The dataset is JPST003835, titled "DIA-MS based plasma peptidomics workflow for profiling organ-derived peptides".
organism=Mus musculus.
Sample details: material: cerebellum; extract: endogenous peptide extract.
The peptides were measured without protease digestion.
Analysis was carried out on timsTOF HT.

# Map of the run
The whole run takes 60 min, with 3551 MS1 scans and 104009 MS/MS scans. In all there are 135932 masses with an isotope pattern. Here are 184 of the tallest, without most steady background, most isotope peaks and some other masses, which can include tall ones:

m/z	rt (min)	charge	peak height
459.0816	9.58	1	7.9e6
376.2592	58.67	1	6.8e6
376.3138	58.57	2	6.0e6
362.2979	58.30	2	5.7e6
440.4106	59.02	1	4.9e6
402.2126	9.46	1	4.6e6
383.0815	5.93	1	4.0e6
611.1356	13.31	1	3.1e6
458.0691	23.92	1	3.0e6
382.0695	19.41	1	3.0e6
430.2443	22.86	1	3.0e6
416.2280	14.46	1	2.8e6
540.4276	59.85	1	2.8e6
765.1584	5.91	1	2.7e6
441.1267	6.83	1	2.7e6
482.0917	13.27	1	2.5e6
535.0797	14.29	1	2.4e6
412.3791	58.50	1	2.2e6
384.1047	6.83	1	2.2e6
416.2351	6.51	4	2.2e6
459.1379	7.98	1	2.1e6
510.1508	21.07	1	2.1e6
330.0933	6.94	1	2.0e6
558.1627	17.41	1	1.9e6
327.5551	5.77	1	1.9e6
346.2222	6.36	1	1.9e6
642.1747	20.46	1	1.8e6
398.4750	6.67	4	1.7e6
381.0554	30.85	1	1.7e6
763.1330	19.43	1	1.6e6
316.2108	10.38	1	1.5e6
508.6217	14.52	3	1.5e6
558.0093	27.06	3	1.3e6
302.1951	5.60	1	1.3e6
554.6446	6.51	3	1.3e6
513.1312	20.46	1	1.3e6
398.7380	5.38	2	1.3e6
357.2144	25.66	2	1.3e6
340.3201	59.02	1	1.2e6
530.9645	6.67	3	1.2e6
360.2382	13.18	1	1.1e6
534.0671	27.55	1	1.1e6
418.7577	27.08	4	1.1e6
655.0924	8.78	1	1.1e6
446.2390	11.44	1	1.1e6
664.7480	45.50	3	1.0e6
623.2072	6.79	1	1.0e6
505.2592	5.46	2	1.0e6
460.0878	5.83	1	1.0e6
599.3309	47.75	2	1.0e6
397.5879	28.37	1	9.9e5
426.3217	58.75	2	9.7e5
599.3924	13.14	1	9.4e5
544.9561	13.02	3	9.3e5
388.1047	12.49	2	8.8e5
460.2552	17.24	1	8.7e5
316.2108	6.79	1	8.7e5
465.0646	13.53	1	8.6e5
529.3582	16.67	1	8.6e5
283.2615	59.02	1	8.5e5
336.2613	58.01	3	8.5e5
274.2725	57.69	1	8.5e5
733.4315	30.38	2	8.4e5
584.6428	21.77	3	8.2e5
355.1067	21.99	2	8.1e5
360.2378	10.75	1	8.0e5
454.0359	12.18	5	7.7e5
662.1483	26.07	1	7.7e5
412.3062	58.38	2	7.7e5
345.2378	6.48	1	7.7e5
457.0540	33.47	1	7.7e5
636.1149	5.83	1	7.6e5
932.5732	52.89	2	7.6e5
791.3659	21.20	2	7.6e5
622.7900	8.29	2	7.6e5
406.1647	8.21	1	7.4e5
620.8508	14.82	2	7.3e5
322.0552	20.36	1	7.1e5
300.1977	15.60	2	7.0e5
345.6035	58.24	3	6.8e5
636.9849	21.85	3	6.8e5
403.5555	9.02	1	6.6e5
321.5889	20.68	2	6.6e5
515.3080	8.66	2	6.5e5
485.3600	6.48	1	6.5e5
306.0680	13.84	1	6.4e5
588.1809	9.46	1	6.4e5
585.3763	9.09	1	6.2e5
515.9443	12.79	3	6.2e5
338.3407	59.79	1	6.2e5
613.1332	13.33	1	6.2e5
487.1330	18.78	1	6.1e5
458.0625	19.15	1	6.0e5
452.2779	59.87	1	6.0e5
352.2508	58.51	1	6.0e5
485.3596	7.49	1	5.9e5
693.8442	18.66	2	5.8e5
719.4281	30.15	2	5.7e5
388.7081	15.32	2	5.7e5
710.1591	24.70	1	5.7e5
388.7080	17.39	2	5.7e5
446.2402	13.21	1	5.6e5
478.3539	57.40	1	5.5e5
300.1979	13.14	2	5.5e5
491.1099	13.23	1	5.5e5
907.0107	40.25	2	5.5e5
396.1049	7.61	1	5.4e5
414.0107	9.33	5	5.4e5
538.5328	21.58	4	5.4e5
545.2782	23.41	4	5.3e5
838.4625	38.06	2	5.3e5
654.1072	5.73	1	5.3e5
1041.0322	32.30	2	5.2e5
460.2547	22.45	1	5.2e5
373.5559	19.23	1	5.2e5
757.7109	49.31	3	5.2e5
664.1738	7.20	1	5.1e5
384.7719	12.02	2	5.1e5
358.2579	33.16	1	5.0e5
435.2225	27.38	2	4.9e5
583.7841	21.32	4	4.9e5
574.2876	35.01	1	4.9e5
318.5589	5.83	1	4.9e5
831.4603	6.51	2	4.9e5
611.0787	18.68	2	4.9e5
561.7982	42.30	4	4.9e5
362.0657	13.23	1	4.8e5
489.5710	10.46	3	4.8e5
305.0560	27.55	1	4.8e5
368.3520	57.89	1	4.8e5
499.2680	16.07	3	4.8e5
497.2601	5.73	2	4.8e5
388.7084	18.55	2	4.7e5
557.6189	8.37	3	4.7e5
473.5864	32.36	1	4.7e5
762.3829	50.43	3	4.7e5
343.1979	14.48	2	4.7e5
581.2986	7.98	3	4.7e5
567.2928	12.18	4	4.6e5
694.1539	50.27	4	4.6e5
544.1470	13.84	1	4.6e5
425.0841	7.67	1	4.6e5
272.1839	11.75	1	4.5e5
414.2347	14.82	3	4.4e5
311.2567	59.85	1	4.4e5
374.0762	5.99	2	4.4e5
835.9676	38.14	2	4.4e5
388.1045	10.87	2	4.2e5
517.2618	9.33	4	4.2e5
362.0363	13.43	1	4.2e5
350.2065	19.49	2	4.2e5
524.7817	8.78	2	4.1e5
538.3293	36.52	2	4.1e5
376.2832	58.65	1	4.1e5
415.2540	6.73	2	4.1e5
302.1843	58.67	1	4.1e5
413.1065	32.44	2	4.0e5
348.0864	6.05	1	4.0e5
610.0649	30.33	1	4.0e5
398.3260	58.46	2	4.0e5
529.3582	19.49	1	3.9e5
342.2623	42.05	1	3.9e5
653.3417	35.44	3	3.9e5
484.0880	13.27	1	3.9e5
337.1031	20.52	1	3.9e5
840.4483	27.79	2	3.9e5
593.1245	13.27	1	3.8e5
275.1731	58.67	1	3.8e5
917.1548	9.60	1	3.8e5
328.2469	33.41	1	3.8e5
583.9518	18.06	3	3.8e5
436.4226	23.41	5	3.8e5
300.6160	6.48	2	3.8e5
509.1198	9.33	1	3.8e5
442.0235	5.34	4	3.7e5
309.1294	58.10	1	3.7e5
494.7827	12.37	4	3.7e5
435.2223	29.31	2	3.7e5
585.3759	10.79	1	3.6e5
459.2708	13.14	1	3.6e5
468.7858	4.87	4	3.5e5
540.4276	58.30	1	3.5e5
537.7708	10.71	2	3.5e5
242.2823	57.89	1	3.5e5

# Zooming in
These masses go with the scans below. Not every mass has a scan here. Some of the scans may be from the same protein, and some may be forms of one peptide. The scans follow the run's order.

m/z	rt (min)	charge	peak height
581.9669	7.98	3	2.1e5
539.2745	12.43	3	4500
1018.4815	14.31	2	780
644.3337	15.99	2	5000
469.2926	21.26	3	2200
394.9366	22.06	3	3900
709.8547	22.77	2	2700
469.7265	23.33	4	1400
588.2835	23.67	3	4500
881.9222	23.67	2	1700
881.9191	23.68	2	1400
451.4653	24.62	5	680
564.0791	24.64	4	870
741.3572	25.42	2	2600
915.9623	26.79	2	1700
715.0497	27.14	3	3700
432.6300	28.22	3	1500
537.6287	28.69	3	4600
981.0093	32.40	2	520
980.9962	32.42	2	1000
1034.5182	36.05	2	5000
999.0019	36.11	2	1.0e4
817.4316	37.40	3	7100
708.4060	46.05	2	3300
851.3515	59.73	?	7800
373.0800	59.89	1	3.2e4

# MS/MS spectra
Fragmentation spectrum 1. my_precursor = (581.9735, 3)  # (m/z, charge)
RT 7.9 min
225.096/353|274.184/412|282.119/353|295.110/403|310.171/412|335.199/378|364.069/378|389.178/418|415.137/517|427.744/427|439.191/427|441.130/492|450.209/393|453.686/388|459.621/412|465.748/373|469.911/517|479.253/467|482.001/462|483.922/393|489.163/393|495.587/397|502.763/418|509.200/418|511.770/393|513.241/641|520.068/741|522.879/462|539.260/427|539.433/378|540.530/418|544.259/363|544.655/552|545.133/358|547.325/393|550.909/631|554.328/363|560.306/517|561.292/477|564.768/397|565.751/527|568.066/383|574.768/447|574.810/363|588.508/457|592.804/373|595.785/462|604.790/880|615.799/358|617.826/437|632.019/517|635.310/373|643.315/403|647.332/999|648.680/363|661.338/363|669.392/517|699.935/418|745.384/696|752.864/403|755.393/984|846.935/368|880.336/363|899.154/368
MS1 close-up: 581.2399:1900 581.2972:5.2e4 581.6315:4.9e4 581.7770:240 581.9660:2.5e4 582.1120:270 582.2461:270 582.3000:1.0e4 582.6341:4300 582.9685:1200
Best match: HVDSGKSTTTGHLIYK [about even, 40%]
Protein: Elongation factor 1-alpha 1 (Eef1a1, P10126) (or a close relative), if the peptide is right
Interpreted peaks: 310.171 -> y2 | 439.191 -> b4 | 595.785 -> b12-H2O++ | 604.790 -> b12++ | 661.338 -> b13++ | 745.384 -> y14-H2O++

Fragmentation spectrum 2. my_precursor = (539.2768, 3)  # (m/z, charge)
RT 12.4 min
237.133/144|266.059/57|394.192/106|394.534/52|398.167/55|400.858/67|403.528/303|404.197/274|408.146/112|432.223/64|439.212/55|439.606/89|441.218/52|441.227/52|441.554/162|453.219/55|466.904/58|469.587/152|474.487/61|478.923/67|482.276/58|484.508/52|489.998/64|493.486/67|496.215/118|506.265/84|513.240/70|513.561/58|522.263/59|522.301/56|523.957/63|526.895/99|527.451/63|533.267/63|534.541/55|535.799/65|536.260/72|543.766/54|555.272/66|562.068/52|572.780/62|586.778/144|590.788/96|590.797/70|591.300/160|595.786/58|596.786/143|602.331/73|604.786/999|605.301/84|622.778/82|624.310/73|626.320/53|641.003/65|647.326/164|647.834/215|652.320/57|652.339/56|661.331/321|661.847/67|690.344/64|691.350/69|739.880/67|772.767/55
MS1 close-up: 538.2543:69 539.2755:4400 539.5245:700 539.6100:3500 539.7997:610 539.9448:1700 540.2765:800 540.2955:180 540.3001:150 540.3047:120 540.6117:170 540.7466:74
Best match: HVDSGKSTTTGHLIY [almost certain, 99%]
Protein: Elongation factor 1-alpha 1 (Eef1a1, P10126) (or a close relative)
Interpreted peaks: 237.133 -> b2 | 496.215 -> b5 | 533.267 -> p-H2O+++ | 536.260 -> b11++ | 595.786 -> b12-H2O++ | 602.331 -> y5 | 604.786 -> b12++ | 624.310 -> b6 | 652.320 -> b13-H2O++ | 661.331 -> b13++ | 690.344 -> y13++ | 739.880 -> y14++

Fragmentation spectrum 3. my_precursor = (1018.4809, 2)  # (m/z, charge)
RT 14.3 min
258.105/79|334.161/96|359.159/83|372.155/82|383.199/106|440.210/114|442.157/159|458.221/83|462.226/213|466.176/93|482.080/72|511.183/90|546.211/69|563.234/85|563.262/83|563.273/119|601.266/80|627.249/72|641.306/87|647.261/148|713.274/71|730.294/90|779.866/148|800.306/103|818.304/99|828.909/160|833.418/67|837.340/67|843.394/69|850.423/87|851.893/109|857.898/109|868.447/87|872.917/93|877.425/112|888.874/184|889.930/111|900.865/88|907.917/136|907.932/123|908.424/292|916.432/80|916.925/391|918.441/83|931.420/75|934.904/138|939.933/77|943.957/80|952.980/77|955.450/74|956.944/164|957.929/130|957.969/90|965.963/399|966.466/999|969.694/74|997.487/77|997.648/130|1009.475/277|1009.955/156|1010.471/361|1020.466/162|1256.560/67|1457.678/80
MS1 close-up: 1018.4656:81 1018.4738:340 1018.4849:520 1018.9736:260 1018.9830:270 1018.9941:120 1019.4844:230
Best match: QENSSTTSPARNSLTQEVS [almost certain, 99%]
Protein: Complement component receptor 1-like protein (Cr1l, Q64735)
Interpreted peaks: 258.105 -> b2 | 334.161 -> y3 | 359.159 -> internal-TQE | 372.155 -> b3 | 442.157 -> b4-NH3 | 462.226 -> y4 | 546.211 -> b5 | 563.262 -> y5 | 647.261 -> b6 | 730.294 -> b7-H2O | 818.304 -> b8-NH3 | 843.394 -> b16-NH3++ | 851.893 -> b16++ | 877.425 -> y8 | 889.930 -> y17++ | 907.917 -> b17-NH3++ | 908.424 -> b17-NH3++ M+1 | 916.432 -> b17++ | 956.944 -> b18-H2O++ | 965.963 -> b18++ | 1009.475 -> p-H2O++ | 1009.955 -> p-NH3++ | 1256.560 -> b12-NH3

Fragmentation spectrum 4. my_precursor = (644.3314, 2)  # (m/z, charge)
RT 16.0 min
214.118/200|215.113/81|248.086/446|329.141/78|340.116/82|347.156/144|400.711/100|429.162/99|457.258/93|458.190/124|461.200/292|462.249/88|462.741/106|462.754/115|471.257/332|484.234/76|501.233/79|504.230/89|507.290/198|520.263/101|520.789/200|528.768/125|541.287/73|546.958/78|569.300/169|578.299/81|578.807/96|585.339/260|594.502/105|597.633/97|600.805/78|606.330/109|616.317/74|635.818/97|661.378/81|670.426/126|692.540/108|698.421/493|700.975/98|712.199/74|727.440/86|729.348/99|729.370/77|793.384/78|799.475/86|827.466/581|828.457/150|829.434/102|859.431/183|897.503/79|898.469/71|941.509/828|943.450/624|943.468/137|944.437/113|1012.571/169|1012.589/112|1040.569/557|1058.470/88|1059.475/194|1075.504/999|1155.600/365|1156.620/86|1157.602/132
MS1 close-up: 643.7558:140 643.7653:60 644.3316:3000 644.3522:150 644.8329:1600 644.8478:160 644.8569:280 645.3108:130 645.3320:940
Best match: VITDRIENVDN [almost certain, 99%]
Protein: Integral membrane protein 2B (Itm2b, O89051)
Interpreted peaks: 214.118 -> internal-NV | 248.086 -> y2 | 329.141 -> y3-H2O | 347.156 -> y3 | 458.190 -> internal-ENVD | 461.200 -> y4 | 462.249 -> b8-H2O++ | 462.741 -> b8-NH3++ | 471.257 -> b8++ | 520.789 -> b9++ | 569.300 -> b10-H2O++ | 578.299 -> b10++ | 585.339 -> b5 | 635.818 -> p-NH3++ | 670.426 -> a6 | 698.421 -> b6 | 827.466 -> b7 | 859.431 -> y7 | 941.509 -> b8 | 1040.569 -> b9 | 1058.470 -> y9-NH3 | 1075.504 -> y9 | 1155.600 -> b10

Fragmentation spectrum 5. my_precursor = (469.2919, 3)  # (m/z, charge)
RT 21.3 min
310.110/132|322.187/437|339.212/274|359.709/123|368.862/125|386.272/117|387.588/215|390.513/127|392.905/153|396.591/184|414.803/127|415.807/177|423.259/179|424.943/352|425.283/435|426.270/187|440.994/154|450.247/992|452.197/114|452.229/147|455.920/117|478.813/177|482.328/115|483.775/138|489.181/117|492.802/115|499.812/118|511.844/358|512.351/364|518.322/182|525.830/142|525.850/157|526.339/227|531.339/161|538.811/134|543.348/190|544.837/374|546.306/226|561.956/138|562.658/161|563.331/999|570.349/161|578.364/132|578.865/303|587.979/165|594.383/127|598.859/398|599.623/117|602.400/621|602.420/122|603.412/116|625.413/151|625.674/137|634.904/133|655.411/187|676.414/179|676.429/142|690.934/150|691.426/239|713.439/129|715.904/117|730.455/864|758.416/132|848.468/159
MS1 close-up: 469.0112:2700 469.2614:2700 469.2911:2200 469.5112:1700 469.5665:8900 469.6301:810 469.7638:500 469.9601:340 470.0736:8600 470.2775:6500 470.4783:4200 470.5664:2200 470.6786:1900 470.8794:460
Best match: HLAQLLQKRVIS [almost certain, 99%]
Protein: GH3 domain-containing protein (Ghdc, Q99J23)
Interpreted peaks: 322.187 -> b3 | 426.270 -> internal-LAQL | 450.247 -> b4 | 478.813 -> y8++ | 544.837 -> b9++ | 546.306 -> b5-NH3 | 563.331 -> b5 | 578.364 -> y10++ | 602.400 -> y5 | 634.904 -> y11++ | 676.414 -> b6 | 713.439 -> y6-NH3 | 730.455 -> y6

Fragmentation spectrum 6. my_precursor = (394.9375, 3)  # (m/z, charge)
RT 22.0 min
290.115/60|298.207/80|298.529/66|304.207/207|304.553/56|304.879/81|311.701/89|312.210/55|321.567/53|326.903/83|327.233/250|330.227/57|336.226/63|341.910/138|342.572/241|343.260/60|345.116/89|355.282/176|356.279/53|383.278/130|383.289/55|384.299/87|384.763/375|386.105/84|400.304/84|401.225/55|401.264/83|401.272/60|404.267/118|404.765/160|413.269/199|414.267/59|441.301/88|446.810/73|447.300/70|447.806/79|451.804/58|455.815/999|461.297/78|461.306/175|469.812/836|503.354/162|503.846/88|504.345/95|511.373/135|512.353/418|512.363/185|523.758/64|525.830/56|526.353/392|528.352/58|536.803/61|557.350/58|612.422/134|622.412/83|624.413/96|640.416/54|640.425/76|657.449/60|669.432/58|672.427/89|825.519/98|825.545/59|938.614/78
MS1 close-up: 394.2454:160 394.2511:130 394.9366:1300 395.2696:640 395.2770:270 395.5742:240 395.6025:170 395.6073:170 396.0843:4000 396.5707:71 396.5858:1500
Best match: RLLKEKGLLL [almost certain, 98%]
Protein: NAD-dependent protein deacetylase sirtuin-2 (Sirt2, Q8VDQ8)
Interpreted peaks: 311.701 -> b5-H2O++ | 355.282 -> a3 | 383.278 -> b3 | 384.763 -> b6++ | 404.267 -> b7-H2O++ | 413.269 -> b7++ | 461.297 -> b8-NH3++ | 469.812 -> b8++ | 511.373 -> b4 | 526.353 -> b9++ | 612.422 -> a5 | 622.412 -> b5-H2O | 640.416 -> b5 | 672.427 -> y6 | 938.614 -> b8

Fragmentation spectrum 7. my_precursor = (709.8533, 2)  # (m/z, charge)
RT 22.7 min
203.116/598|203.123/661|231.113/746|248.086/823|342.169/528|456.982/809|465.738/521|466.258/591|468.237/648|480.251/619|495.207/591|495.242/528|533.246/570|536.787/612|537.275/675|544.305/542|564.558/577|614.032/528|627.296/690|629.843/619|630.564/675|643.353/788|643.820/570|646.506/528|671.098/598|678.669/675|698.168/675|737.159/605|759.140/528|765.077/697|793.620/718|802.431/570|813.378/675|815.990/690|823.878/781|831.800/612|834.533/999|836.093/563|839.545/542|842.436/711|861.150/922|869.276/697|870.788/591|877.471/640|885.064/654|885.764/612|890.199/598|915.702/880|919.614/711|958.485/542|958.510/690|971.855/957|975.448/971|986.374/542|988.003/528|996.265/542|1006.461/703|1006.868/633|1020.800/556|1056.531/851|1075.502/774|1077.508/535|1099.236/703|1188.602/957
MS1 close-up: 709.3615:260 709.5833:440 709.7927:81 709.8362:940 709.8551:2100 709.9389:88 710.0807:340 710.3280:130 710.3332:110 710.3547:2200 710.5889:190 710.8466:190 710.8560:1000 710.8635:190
Relative to scan 4, this peptide measures about 131.04 Da heavier. Shared peaks include that scan's y2 and y9. Moved by the same mass, divided by the ion's charge: scan 4's b7 to 958.510 (b8 here), b8++ to 536.787 (b9++ here), b10++ to 643.820 (b11++ here).
Best match: MVITDRIENVDN [highly likely, 90%]
Protein: Integral membrane protein 2B (Itm2b, O89051)
Interpreted peaks: 203.123 -> a2 | 231.113 -> b2 | 248.086 -> y2 | 536.787 -> b9++ | 643.820 -> b11++ | 958.510 -> b8 | 1075.502 -> y9 | 1188.602 -> y10

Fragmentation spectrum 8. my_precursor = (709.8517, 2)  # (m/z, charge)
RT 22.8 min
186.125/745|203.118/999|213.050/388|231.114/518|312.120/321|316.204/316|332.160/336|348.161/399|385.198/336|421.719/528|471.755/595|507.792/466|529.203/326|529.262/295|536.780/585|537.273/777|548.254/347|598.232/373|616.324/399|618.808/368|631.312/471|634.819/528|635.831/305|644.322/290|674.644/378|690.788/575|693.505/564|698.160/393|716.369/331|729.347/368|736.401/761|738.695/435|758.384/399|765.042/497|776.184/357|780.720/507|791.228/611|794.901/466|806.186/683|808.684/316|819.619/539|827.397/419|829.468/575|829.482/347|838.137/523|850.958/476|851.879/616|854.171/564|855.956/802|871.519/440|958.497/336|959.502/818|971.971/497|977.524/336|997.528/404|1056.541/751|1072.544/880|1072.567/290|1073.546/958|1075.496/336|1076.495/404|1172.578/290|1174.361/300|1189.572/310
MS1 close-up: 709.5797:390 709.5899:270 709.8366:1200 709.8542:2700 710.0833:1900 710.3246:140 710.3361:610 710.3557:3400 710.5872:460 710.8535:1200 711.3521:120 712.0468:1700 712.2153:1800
Same precursor as scan 7 and at about the same time. Recurring here: scan 7's b2, b8, b9++ and y9.
Best match: MVITDRIENVDN [almost certain, 99%]
Protein: Integral membrane protein 2B (Itm2b, O89051)
Interpreted peaks: 203.118 -> a2 | 231.114 -> b2 | 316.204 -> a3 | 536.780 -> b9++ | 634.819 -> b11-H2O++ | 644.322 -> y11++ | 716.369 -> b6 | 829.468 -> b7 | 958.497 -> b8 | 1072.544 -> b9 | 1073.546 -> b9 M+1 | 1075.496 -> y9 | 1076.495 -> y9 M+1

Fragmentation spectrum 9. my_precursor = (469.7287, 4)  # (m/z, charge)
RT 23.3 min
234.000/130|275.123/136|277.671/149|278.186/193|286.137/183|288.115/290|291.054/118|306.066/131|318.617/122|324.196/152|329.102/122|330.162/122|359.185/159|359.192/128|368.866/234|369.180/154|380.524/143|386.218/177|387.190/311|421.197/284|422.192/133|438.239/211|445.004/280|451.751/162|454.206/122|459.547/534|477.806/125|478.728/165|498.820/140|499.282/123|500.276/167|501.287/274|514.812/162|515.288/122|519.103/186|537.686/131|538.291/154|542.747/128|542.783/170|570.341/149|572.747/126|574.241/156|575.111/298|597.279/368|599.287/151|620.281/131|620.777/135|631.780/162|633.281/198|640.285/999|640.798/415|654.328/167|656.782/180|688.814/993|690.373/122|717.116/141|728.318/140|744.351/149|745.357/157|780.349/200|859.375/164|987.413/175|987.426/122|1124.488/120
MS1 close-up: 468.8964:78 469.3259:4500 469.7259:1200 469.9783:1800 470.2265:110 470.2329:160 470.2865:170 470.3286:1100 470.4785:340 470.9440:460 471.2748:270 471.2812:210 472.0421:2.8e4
Best match: TGEVIPPMRDFPDQHH [highly likely, 90%]
Protein: NADH dehydrogenase [ubiquinone] 1 beta subcomplex subunit 6 (Ndufb6, Q3UIU2)
Interpreted peaks: 359.192 -> a4 | 369.180 -> b4-H2O | 387.190 -> b4 | 421.197 -> y3 | 459.547 -> y11+++ | 500.276 -> b5 | 631.780 -> y10-NH3++ | 633.281 -> y5 | 640.285 -> y10++ | 688.814 -> y11++ | 744.351 -> internal-PPMRDF | 745.357 -> y12++ | 780.349 -> y6

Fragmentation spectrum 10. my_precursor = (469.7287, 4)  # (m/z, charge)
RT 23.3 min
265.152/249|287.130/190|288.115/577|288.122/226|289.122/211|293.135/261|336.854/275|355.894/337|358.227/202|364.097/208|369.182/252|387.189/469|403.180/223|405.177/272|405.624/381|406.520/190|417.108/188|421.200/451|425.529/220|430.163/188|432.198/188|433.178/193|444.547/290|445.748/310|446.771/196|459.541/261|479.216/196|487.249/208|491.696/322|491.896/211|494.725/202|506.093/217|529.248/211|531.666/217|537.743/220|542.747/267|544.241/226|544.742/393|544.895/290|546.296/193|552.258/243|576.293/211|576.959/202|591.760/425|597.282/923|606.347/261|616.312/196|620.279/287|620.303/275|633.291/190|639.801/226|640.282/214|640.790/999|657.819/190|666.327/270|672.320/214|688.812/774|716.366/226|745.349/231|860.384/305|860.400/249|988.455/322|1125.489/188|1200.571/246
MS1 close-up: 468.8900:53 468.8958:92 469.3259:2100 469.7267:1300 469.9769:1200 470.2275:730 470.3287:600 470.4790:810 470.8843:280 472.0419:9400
Same precursor as scan 9 and at about the same time. The peaks in common include scan 9's b4, y3, y10++, y11++, y11+++ and y12++.
Best match: TGEVIPPMRDFPDQHH [highly likely, 90%]
Protein: NADH dehydrogenase [ubiquinone] 1 beta subcomplex subunit 6 (Ndufb6, Q3UIU2)
Interpreted peaks: 288.122 -> b3 | 293.135 -> y2 | 369.182 -> b4-H2O | 387.189 -> b4 | 403.180 -> y3-H2O | 421.200 -> y3 | 459.541 -> y11+++ | 591.760 -> y9++ | 640.282 -> y10++ | 688.812 -> y11++ | 745.349 -> y12++

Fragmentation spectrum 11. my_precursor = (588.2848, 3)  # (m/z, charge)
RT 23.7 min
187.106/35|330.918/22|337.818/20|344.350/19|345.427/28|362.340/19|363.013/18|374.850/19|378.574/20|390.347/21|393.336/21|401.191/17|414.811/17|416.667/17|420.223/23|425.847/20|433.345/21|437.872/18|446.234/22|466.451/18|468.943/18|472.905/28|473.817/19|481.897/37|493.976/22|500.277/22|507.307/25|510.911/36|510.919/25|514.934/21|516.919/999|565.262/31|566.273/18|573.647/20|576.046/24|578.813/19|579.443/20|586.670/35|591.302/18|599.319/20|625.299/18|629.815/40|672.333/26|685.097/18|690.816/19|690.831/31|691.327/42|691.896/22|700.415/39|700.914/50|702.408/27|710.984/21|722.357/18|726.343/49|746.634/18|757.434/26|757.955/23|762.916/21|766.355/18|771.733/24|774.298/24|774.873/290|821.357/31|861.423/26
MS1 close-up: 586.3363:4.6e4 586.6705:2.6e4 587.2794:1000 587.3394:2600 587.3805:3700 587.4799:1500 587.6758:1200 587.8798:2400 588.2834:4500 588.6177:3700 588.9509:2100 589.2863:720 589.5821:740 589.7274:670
Best match: DVPAMTEEDKNIKWS [highly likely, 90%]
Protein: Elongation factor Tu, mitochondrial (Tufm, Q8BFR5)
Interpreted peaks: 187.106 -> a2 | 420.223 -> y3 | 516.919 -> y13+++ | 566.273 -> y9-NH3++ | 625.299 -> y10++ | 690.831 -> y11++ | 691.327 -> y11++ M+1 | 726.343 -> y12++ | 757.434 -> y6-H2O | 766.355 -> y13-NH3++ | 774.873 -> y13++

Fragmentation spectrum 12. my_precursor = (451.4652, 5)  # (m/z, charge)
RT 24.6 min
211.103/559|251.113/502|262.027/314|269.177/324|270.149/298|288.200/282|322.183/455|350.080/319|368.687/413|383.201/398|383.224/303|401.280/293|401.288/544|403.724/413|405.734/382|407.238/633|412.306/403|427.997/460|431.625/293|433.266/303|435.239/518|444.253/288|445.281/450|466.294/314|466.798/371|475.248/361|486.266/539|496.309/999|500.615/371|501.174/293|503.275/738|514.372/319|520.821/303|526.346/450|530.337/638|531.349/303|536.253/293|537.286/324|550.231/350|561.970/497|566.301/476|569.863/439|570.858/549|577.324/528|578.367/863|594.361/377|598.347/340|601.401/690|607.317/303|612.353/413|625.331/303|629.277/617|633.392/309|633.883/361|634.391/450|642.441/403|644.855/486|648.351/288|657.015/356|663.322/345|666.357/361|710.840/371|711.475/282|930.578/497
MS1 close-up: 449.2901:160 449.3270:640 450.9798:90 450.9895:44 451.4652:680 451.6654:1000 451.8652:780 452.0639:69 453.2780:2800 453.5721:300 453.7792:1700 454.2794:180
Best match: AHLIEKMFQPKNSKSLLLR [highly likely, 90%]
Protein: Methylmalonyl-CoA mutase, mitochondrial (Mmut, P16332)
Interpreted peaks: 288.200 -> y2 | 322.183 -> b3 | 401.288 -> y3 | 514.372 -> y4 | 578.367 -> y10++ | 601.401 -> y5 | 633.392 -> y11-H2O++ | 633.883 -> y11-NH3++ | 711.475 -> y6-H2O | 930.578 -> y8

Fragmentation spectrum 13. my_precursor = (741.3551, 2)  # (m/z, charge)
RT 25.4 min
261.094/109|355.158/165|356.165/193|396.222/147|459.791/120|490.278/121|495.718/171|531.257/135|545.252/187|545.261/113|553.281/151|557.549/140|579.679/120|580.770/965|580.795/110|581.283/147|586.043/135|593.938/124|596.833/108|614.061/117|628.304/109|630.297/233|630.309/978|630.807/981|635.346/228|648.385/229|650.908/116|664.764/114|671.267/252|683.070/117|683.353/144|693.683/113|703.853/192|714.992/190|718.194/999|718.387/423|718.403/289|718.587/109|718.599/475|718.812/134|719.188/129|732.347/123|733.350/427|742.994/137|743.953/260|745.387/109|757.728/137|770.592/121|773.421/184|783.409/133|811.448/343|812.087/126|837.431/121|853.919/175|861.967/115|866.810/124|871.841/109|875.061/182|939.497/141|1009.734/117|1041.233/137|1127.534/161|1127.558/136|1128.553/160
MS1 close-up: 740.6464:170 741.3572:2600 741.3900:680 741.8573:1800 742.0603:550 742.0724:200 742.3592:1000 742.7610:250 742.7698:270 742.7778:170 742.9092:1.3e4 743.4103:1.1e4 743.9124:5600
Best match: PEQSNDYRVAVFG [almost certain, 99%]
Protein: GTP-binding protein Di-Ras2 (Diras2, Q5PR73)
Interpreted peaks: 355.158 -> b3 | 490.278 -> internal-YRVA | 495.718 -> b8++ | 545.252 -> b9++ | 580.770 -> b10++ | 628.304 -> y11++ | 630.309 -> b11++ | 630.807 -> b11++ M+1 | 648.385 -> y6 | 671.267 -> b6 | 703.853 -> b12++ | 732.347 -> p-H2O++ | 811.448 -> y7 | 1127.558 -> y10 | 1128.553 -> y10 M+1

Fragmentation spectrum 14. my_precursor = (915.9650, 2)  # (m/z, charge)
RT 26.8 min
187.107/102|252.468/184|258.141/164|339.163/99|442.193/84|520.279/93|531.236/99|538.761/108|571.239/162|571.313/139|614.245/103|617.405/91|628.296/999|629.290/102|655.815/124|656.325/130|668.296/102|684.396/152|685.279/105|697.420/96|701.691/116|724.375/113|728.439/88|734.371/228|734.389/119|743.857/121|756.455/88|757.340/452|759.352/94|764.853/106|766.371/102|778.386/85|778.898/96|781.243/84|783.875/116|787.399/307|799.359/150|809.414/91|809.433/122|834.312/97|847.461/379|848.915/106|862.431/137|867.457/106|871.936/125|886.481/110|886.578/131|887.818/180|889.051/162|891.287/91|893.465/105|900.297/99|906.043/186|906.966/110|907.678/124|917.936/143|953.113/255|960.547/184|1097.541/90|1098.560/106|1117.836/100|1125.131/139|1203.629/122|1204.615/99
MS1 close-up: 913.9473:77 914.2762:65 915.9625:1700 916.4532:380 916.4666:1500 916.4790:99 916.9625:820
Best match: YIKDDVILNEPSADAPA [almost certain, 99%]
Protein: Integral membrane protein 2B (Itm2b, O89051)
Interpreted peaks: 187.107 -> y2 | 258.141 -> y3 | 442.193 -> internal-PSADA | 520.279 -> b4 | 531.236 -> y6 | 628.296 -> y7 | 734.371 -> b6 | 757.340 -> y8 | 778.386 -> b14-H2O++ | 787.399 -> b14++ | 847.461 -> b7 | 862.431 -> b16-H2O++ | 906.966 -> p-H2O++ | 960.547 -> b8 | 1097.541 -> y11 | 1203.629 -> b10

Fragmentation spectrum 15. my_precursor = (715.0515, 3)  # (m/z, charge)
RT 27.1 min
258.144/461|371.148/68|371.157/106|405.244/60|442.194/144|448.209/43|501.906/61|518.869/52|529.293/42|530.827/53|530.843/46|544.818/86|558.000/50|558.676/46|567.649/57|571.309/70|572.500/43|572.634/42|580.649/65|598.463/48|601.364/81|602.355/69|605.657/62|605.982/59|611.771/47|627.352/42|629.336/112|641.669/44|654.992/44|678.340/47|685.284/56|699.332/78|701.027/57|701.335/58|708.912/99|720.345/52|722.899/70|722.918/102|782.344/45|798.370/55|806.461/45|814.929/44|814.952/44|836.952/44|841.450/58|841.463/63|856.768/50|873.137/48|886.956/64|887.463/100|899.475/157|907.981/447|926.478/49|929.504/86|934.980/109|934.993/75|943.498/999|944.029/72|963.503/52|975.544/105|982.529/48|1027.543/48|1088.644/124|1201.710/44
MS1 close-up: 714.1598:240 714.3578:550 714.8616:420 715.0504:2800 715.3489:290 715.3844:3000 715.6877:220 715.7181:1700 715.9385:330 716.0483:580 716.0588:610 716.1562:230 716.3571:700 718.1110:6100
Best match: LKYIKDDVILNEPSADAPAA [highly likely, 90%]
Protein: Integral membrane protein 2B (Itm2b, O89051)
Interpreted peaks: 258.144 -> y3 | 371.157 -> internal-PSAD | 405.244 -> b3 | 442.194 -> internal-PSADA | 544.818 -> b9++ | 601.364 -> b10++ | 699.332 -> y8 | 722.899 -> b12++ | 814.952 -> b14++ | 841.463 -> b15-H2O++ | 899.475 -> b16-NH3++ | 907.981 -> b16++ | 934.980 -> b17-NH3++ | 943.498 -> b17++ | 975.544 -> b8 | 1027.543 -> b19++ | 1088.644 -> b9 | 1201.710 -> b10

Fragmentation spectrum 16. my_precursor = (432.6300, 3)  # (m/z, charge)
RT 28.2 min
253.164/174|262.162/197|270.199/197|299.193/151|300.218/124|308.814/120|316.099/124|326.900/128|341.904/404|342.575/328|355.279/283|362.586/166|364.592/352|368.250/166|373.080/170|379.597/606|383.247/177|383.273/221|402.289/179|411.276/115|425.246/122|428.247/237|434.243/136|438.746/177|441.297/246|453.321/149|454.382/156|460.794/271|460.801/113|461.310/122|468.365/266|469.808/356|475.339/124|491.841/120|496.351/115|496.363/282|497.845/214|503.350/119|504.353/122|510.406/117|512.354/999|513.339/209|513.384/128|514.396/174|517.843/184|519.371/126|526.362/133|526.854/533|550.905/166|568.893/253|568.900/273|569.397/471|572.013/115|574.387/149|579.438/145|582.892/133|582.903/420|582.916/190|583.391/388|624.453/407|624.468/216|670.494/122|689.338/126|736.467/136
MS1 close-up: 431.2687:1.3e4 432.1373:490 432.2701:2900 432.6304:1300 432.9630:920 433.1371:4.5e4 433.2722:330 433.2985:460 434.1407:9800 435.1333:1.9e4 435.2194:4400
Against scan 6, this peptide measures about 113.08 Da heavier. Moved by the same mass, divided by the ion's charge: scan 6's b3 to 496.363 (b4 here), b4 to 624.453 (b5 here), b6++ to 441.297 (b7++ here), b7++ to 469.808 (b8++ here), b9++ to 582.892 (b10++ here).
Best match: IRLLKEKGLLL [highly likely, 90%]
Protein: NAD-dependent protein deacetylase sirtuin-2 (Sirt2, Q8VDQ8)
Interpreted peaks: 253.164 -> b2-NH3 | 355.279 -> a3 | 368.250 -> b6-H2O++ | 383.273 -> b3 | 428.247 -> internal-EKGL | 441.297 -> b7++ | 460.801 -> b8-H2O++ | 468.365 -> a4 | 469.808 -> b8++ | 496.363 -> b4 | 517.843 -> b9-NH3++ | 526.362 -> y5-NH3 | 582.892 -> b10++ | 583.391 -> y10-NH3++ | 624.453 -> b5 | 736.467 -> b6-NH3

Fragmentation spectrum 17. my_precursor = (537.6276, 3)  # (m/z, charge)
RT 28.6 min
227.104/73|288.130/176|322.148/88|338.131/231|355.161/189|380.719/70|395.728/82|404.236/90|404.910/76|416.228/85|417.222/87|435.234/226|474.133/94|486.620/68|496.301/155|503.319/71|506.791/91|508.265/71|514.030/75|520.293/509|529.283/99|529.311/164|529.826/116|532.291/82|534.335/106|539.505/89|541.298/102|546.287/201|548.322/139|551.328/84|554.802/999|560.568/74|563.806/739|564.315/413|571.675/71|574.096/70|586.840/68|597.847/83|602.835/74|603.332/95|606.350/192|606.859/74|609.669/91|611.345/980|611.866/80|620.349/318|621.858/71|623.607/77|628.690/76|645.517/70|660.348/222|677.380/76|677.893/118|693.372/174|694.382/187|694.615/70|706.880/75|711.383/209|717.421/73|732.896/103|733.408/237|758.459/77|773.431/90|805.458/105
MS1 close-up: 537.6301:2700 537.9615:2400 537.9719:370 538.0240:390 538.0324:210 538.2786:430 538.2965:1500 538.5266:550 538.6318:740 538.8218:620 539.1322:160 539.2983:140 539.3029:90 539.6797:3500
Best match: WTKIYLPHSLPQQ [almost certain, 98%]
Protein: ATP synthase F(0) complex subunit 8 (Mtatp8, P03930)
Interpreted peaks: 288.130 -> b2 | 322.148 -> internal-PHS | 355.161 -> y3-NH3 | 416.228 -> b3 | 435.234 -> internal-LPHS | 520.293 -> b8++ | 529.311 -> b4 | 554.802 -> b9-H2O++ | 563.806 -> b9++ | 611.345 -> b10-H2O++ | 620.349 -> b10++ | 660.348 -> b11-NH3++ | 732.896 -> b12++ | 805.458 -> b6

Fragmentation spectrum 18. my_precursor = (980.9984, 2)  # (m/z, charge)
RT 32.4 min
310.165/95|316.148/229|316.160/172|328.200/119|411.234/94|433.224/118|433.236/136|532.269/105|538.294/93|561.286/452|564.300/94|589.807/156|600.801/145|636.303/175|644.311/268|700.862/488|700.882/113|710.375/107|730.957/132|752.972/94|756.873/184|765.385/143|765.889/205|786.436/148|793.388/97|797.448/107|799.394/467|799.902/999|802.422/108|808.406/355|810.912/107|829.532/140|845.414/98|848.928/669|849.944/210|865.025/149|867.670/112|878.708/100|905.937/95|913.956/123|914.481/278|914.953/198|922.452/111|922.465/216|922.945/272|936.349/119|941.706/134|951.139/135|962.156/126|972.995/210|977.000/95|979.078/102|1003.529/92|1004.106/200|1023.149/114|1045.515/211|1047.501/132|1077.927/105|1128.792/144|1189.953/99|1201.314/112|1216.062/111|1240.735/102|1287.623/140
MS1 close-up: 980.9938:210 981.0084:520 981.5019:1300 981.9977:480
Best match: SIQVMRAQMNQIQSVEV [almost certain, 99%]
Protein: Ephrin type-B receptor 2 (Ephb2, P54763)
Interpreted peaks: 316.148 -> internal-SVE | 433.224 -> y4 | 561.286 -> y5 | 644.311 -> b11++ | 700.862 -> b12++ | 786.436 -> b7 | 799.394 -> b14-H2O++ | 799.902 -> b14-NH3++ | 802.422 -> y7 | 808.406 -> b14++ | 848.928 -> b15-H2O++ | 913.956 -> b16-NH3++ | 914.481 -> b8 | 922.465 -> b16++ | 1045.515 -> b9 | 1047.501 -> y9 | 1287.623 -> b11

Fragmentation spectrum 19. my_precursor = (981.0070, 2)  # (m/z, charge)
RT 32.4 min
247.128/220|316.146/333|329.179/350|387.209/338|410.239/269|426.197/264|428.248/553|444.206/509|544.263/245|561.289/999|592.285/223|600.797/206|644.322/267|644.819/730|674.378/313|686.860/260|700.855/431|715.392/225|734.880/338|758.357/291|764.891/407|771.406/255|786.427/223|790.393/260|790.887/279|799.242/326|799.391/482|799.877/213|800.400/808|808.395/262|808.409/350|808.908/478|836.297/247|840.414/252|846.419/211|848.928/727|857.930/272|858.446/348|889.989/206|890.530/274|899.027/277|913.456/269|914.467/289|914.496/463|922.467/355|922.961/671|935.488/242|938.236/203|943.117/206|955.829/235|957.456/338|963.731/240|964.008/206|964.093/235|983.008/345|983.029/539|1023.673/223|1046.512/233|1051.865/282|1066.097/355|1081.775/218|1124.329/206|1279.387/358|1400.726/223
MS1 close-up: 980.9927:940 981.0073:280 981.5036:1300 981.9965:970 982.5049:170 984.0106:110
The same precursor as scan 18 and at about the same time. The peaks in common include that scan's b7, b8, b11++, b12++, b14++, b16++ and y5.
Best match: SIQVMRAQMNQIQSVEV [almost certain, 99%]
Protein: Ephrin type-B receptor 2 (Ephb2, P54763)
Interpreted peaks: 247.128 -> y2 | 329.179 -> b3 | 410.239 -> b4-H2O | 428.248 -> b4 | 444.206 -> internal-QSVE | 544.263 -> y5-NH3 | 561.289 -> y5 | 644.322 -> b11++ | 674.378 -> y6 | 700.855 -> b12++ | 715.392 -> b6 | 764.891 -> b13++ | 786.427 -> b7 | 799.391 -> b14-H2O++ | 799.877 -> b14-NH3++ | 808.395 -> y14-NH3++ | 808.409 -> b14++ | 808.908 -> b14++ M+1 | 848.928 -> b15-H2O++ | 857.930 -> b15++ | 913.456 -> b16-H2O++ | 914.496 -> b8 | 922.467 -> b16++ | 922.961 -> b16++ M+1 | 1400.726 -> b12

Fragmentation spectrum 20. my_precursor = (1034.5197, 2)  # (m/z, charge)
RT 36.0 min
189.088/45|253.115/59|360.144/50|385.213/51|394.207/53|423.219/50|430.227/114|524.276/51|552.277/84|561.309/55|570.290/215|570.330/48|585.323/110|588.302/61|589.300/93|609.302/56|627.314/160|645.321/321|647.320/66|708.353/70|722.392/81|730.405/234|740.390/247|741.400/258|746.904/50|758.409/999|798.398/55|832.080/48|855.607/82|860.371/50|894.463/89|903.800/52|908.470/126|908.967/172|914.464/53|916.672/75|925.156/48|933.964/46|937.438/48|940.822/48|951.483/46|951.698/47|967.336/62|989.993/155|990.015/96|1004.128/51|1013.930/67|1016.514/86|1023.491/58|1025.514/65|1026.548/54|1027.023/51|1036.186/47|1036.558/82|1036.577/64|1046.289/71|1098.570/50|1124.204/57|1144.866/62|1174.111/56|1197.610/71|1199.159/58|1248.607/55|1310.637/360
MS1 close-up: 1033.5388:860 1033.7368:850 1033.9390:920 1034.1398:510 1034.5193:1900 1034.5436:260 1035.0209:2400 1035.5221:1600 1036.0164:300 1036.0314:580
Best match: AGISTSAGIPDFRSPSTGLYA [almost certain, 99%]
Protein: NAD-dependent protein deacetylase sirtuin-2 (Sirt2, Q8VDQ8)
Interpreted peaks: 189.088 -> internal-ST | 253.115 -> y2 | 423.219 -> y4 | 430.227 -> b5 | 524.276 -> y5 | 570.290 -> b7-H2O | 588.302 -> b7 | 627.314 -> b8-H2O | 645.321 -> b8 | 647.320 -> y12-NH3++ | 708.353 -> y7 | 730.405 -> a9 | 740.390 -> b9-H2O | 758.409 -> b9 | 908.470 -> b19++ | 908.967 -> b19++ M+1 | 951.483 -> y9 | 989.993 -> b20++ | 1025.514 -> p-H2O++ | 1098.570 -> y10 | 1310.637 -> y12

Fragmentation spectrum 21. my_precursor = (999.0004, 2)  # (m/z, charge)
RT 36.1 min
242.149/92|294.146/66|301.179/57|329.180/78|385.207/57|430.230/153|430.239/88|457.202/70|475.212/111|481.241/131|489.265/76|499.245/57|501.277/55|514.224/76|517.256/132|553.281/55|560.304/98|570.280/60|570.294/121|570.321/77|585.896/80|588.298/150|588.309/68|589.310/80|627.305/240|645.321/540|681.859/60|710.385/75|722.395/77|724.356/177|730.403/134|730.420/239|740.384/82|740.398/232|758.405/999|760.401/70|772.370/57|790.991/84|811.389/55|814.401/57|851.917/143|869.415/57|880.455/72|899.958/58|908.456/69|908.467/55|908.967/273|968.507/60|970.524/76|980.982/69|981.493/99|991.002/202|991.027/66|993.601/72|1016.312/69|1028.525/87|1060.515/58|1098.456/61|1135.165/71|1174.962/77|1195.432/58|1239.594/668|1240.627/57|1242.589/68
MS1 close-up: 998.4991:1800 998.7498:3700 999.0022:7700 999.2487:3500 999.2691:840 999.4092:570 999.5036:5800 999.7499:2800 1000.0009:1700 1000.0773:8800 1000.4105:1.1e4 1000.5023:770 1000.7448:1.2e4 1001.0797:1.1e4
Relative to scan 20, the neutral mass is about 71.04 Da lighter. Shared peaks include that scan's b5, b7, b8, b9 and b19++. Moved by the same mass: that scan's y9 to 880.455 (y8 here), y12 to 1239.594 (y11 here).
Best match: AGISTSAGIPDFRSPSTGLY [almost certain, 99%]
Protein: NAD-dependent protein deacetylase sirtuin-2 (Sirt2, Q8VDQ8)
Interpreted peaks: 242.149 -> b3 | 329.180 -> b4 | 430.230 -> b5 | 489.265 -> a6 | 499.245 -> b6-H2O | 517.256 -> b6 | 560.304 -> a7 | 570.294 -> b7-H2O | 588.298 -> b7 | 627.305 -> b8-H2O | 645.321 -> b8 | 724.356 -> y7 | 740.398 -> b9-H2O | 758.405 -> b9 | 814.401 -> b17-H2O++ | 851.917 -> b18++ | 869.415 -> y17-H2O++ | 880.455 -> y8 | 899.958 -> b19-NH3++ | 908.467 -> b19++ | 1239.594 -> y11

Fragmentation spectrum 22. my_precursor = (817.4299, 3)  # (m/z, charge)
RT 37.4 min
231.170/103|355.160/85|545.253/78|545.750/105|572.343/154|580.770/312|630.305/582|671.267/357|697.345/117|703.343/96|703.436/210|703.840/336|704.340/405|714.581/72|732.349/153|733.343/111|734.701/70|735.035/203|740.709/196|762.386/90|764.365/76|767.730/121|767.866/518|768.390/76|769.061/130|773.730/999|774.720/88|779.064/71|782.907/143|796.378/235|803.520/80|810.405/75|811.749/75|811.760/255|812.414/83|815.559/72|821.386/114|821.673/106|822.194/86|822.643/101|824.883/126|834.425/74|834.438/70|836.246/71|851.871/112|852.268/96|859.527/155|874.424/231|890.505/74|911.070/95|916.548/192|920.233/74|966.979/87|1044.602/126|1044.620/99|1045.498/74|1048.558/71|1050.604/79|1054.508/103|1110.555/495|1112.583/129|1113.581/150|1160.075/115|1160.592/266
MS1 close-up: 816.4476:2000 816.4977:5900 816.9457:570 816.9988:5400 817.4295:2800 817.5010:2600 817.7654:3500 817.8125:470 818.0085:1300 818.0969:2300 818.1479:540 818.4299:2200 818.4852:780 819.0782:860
Against scan 13, this peptide measures about 968.57 Da heavier. Recurring here: scan 13's b3, b6, b9++, b10++, b11++ and b12++. Moved by the same mass, divided by the ion's charge: scan 13's y11++ to 1112.583 (y22++ here).
Best match: PEQSNDYRVAVFGAGGVGKSSLVL [almost certain, 99%]
Protein: GTP-binding protein Di-Ras2 (Diras2, Q5PR73)
Interpreted peaks: 231.170 -> y2 | 355.160 -> b3 | 545.253 -> b9++ | 545.750 -> b9++ M+1 | 580.770 -> b10++ | 630.305 -> b11++ | 671.267 -> b6 | 703.436 -> y7 | 703.840 -> b12++ | 704.340 -> b12++ M+1 | 732.349 -> b13++ | 767.866 -> b14++ | 796.378 -> b15++ | 811.749 -> p-NH3+++ | 824.883 -> b16++ | 859.527 -> y9 | 874.424 -> b17++ | 890.505 -> y18++ | 916.548 -> y10 | 966.979 -> b19++ | 1044.602 -> y12 | 1045.498 -> b21-NH3++ | 1048.558 -> y21++ | 1110.555 -> b22++ | 1112.583 -> y22++ | 1160.075 -> b23++

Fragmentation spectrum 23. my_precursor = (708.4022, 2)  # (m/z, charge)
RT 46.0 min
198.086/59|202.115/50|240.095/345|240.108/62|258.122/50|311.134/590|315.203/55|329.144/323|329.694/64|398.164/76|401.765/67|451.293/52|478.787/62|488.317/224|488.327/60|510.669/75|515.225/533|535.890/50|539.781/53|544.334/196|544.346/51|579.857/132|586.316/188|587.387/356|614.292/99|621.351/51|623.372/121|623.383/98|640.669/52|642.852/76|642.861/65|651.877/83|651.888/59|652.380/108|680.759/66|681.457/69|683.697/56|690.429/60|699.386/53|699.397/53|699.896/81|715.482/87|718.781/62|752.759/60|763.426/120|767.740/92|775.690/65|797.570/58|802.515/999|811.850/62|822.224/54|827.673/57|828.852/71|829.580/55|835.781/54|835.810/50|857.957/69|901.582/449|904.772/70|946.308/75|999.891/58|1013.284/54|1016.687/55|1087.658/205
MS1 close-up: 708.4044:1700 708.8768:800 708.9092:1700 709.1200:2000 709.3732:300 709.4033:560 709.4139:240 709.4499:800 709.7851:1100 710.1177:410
Best match: (+42.01)-AGSAWVSKVSRLL [almost certain, 99%]
Protein: Isocitrate dehydrogenase [NAD] subunit alpha, mitochondrial (Idh3a, Q9D6R2)
Interpreted peaks: 240.095 -> b3-H2O | 258.122 -> internal-AW | 311.134 -> b4-H2O | 315.203 -> internal-VSK | 329.144 -> b4 | 401.765 -> y7++ | 451.293 -> y8++ | 488.317 -> y4 | 515.225 -> b5 | 544.334 -> y9++ | 579.857 -> y10++ | 586.316 -> b11++ | 587.387 -> y5 | 614.292 -> b6 | 623.372 -> y11++ | 642.861 -> b12++ | 651.877 -> y12++ | 652.380 -> y12++ M+1 | 699.397 -> p-H2O++ | 699.896 -> p-NH3++ | 715.482 -> y6 | 802.515 -> y7 | 901.582 -> y8 | 1087.658 -> y9

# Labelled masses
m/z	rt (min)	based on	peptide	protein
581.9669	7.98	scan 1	HVDSGKSTTTGHLIYK (only a guess)	Eef1a1 (or a close relative), if the peptide is right
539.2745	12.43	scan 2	HVDSGKSTTTGHLIY	Eef1a1 (or a close relative)
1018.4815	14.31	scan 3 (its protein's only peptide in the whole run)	QENSSTTSPARNSLTQEVS	Cr1l (rests on one peptide)
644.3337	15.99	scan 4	VITDRIENVDN	Itm2b
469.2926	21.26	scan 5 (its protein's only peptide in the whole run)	HLAQLLQKRVIS	Ghdc (rests on one peptide)
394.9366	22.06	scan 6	RLLKEKGLLL	Sirt2
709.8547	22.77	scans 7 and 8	MVITDRIENVDN	Itm2b
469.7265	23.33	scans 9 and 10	TGEVIPPMRDFPDQHH	Ndufb6
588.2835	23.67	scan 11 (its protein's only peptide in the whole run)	DVPAMTEEDKNIKWS	Tufm (rests on one peptide)
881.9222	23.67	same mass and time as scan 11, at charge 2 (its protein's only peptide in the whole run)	DVPAMTEEDKNIKWS	Tufm (rests on one peptide)
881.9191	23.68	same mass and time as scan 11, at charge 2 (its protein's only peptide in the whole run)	DVPAMTEEDKNIKWS	Tufm (rests on one peptide)
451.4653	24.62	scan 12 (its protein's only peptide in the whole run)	AHLIEKMFQPKNSKSLLLR	Mmut (rests on one peptide)
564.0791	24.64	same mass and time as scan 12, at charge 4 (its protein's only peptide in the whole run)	AHLIEKMFQPKNSKSLLLR	Mmut (rests on one peptide)
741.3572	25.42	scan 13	PEQSNDYRVAVFG	Diras2
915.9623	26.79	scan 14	YIKDDVILNEPSADAPA	Itm2b
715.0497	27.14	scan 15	LKYIKDDVILNEPSADAPAA	Itm2b
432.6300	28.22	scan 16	IRLLKEKGLLL	Sirt2
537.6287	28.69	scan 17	WTKIYLPHSLPQQ	Mtatp8
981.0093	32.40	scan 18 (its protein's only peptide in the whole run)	SIQVMRAQMNQIQSVEV	Ephb2 (rests on one peptide)
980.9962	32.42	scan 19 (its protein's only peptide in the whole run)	SIQVMRAQMNQIQSVEV	Ephb2 (rests on one peptide)
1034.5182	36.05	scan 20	AGISTSAGIPDFRSPSTGLYA	Sirt2
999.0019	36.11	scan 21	AGISTSAGIPDFRSPSTGLY	Sirt2
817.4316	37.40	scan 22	PEQSNDYRVAVFGAGGVGKSSLVL	Diras2
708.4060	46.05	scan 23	(+42.01)-AGSAWVSKVSRLL	Idh3a
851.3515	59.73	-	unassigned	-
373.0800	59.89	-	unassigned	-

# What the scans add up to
- Scans 4, 7, 8, 14 and 15: 4 peptides of Integral membrane protein 2B (Itm2b, O89051). These scans cover residues 91-110 and 203-214 of its 266 residues.
- Scans 6, 16, 20 and 21: 4 peptides of NAD-dependent protein deacetylase sirtuin-2 (Sirt2, Q8VDQ8). These scans cover residues 85-105 and 152-162 of its 389 residues.
- Scans 13 and 22: 2 peptides of GTP-binding protein Di-Ras2 (Diras2, Q5PR73). These scans cover residues 2-25 of its 199 residues.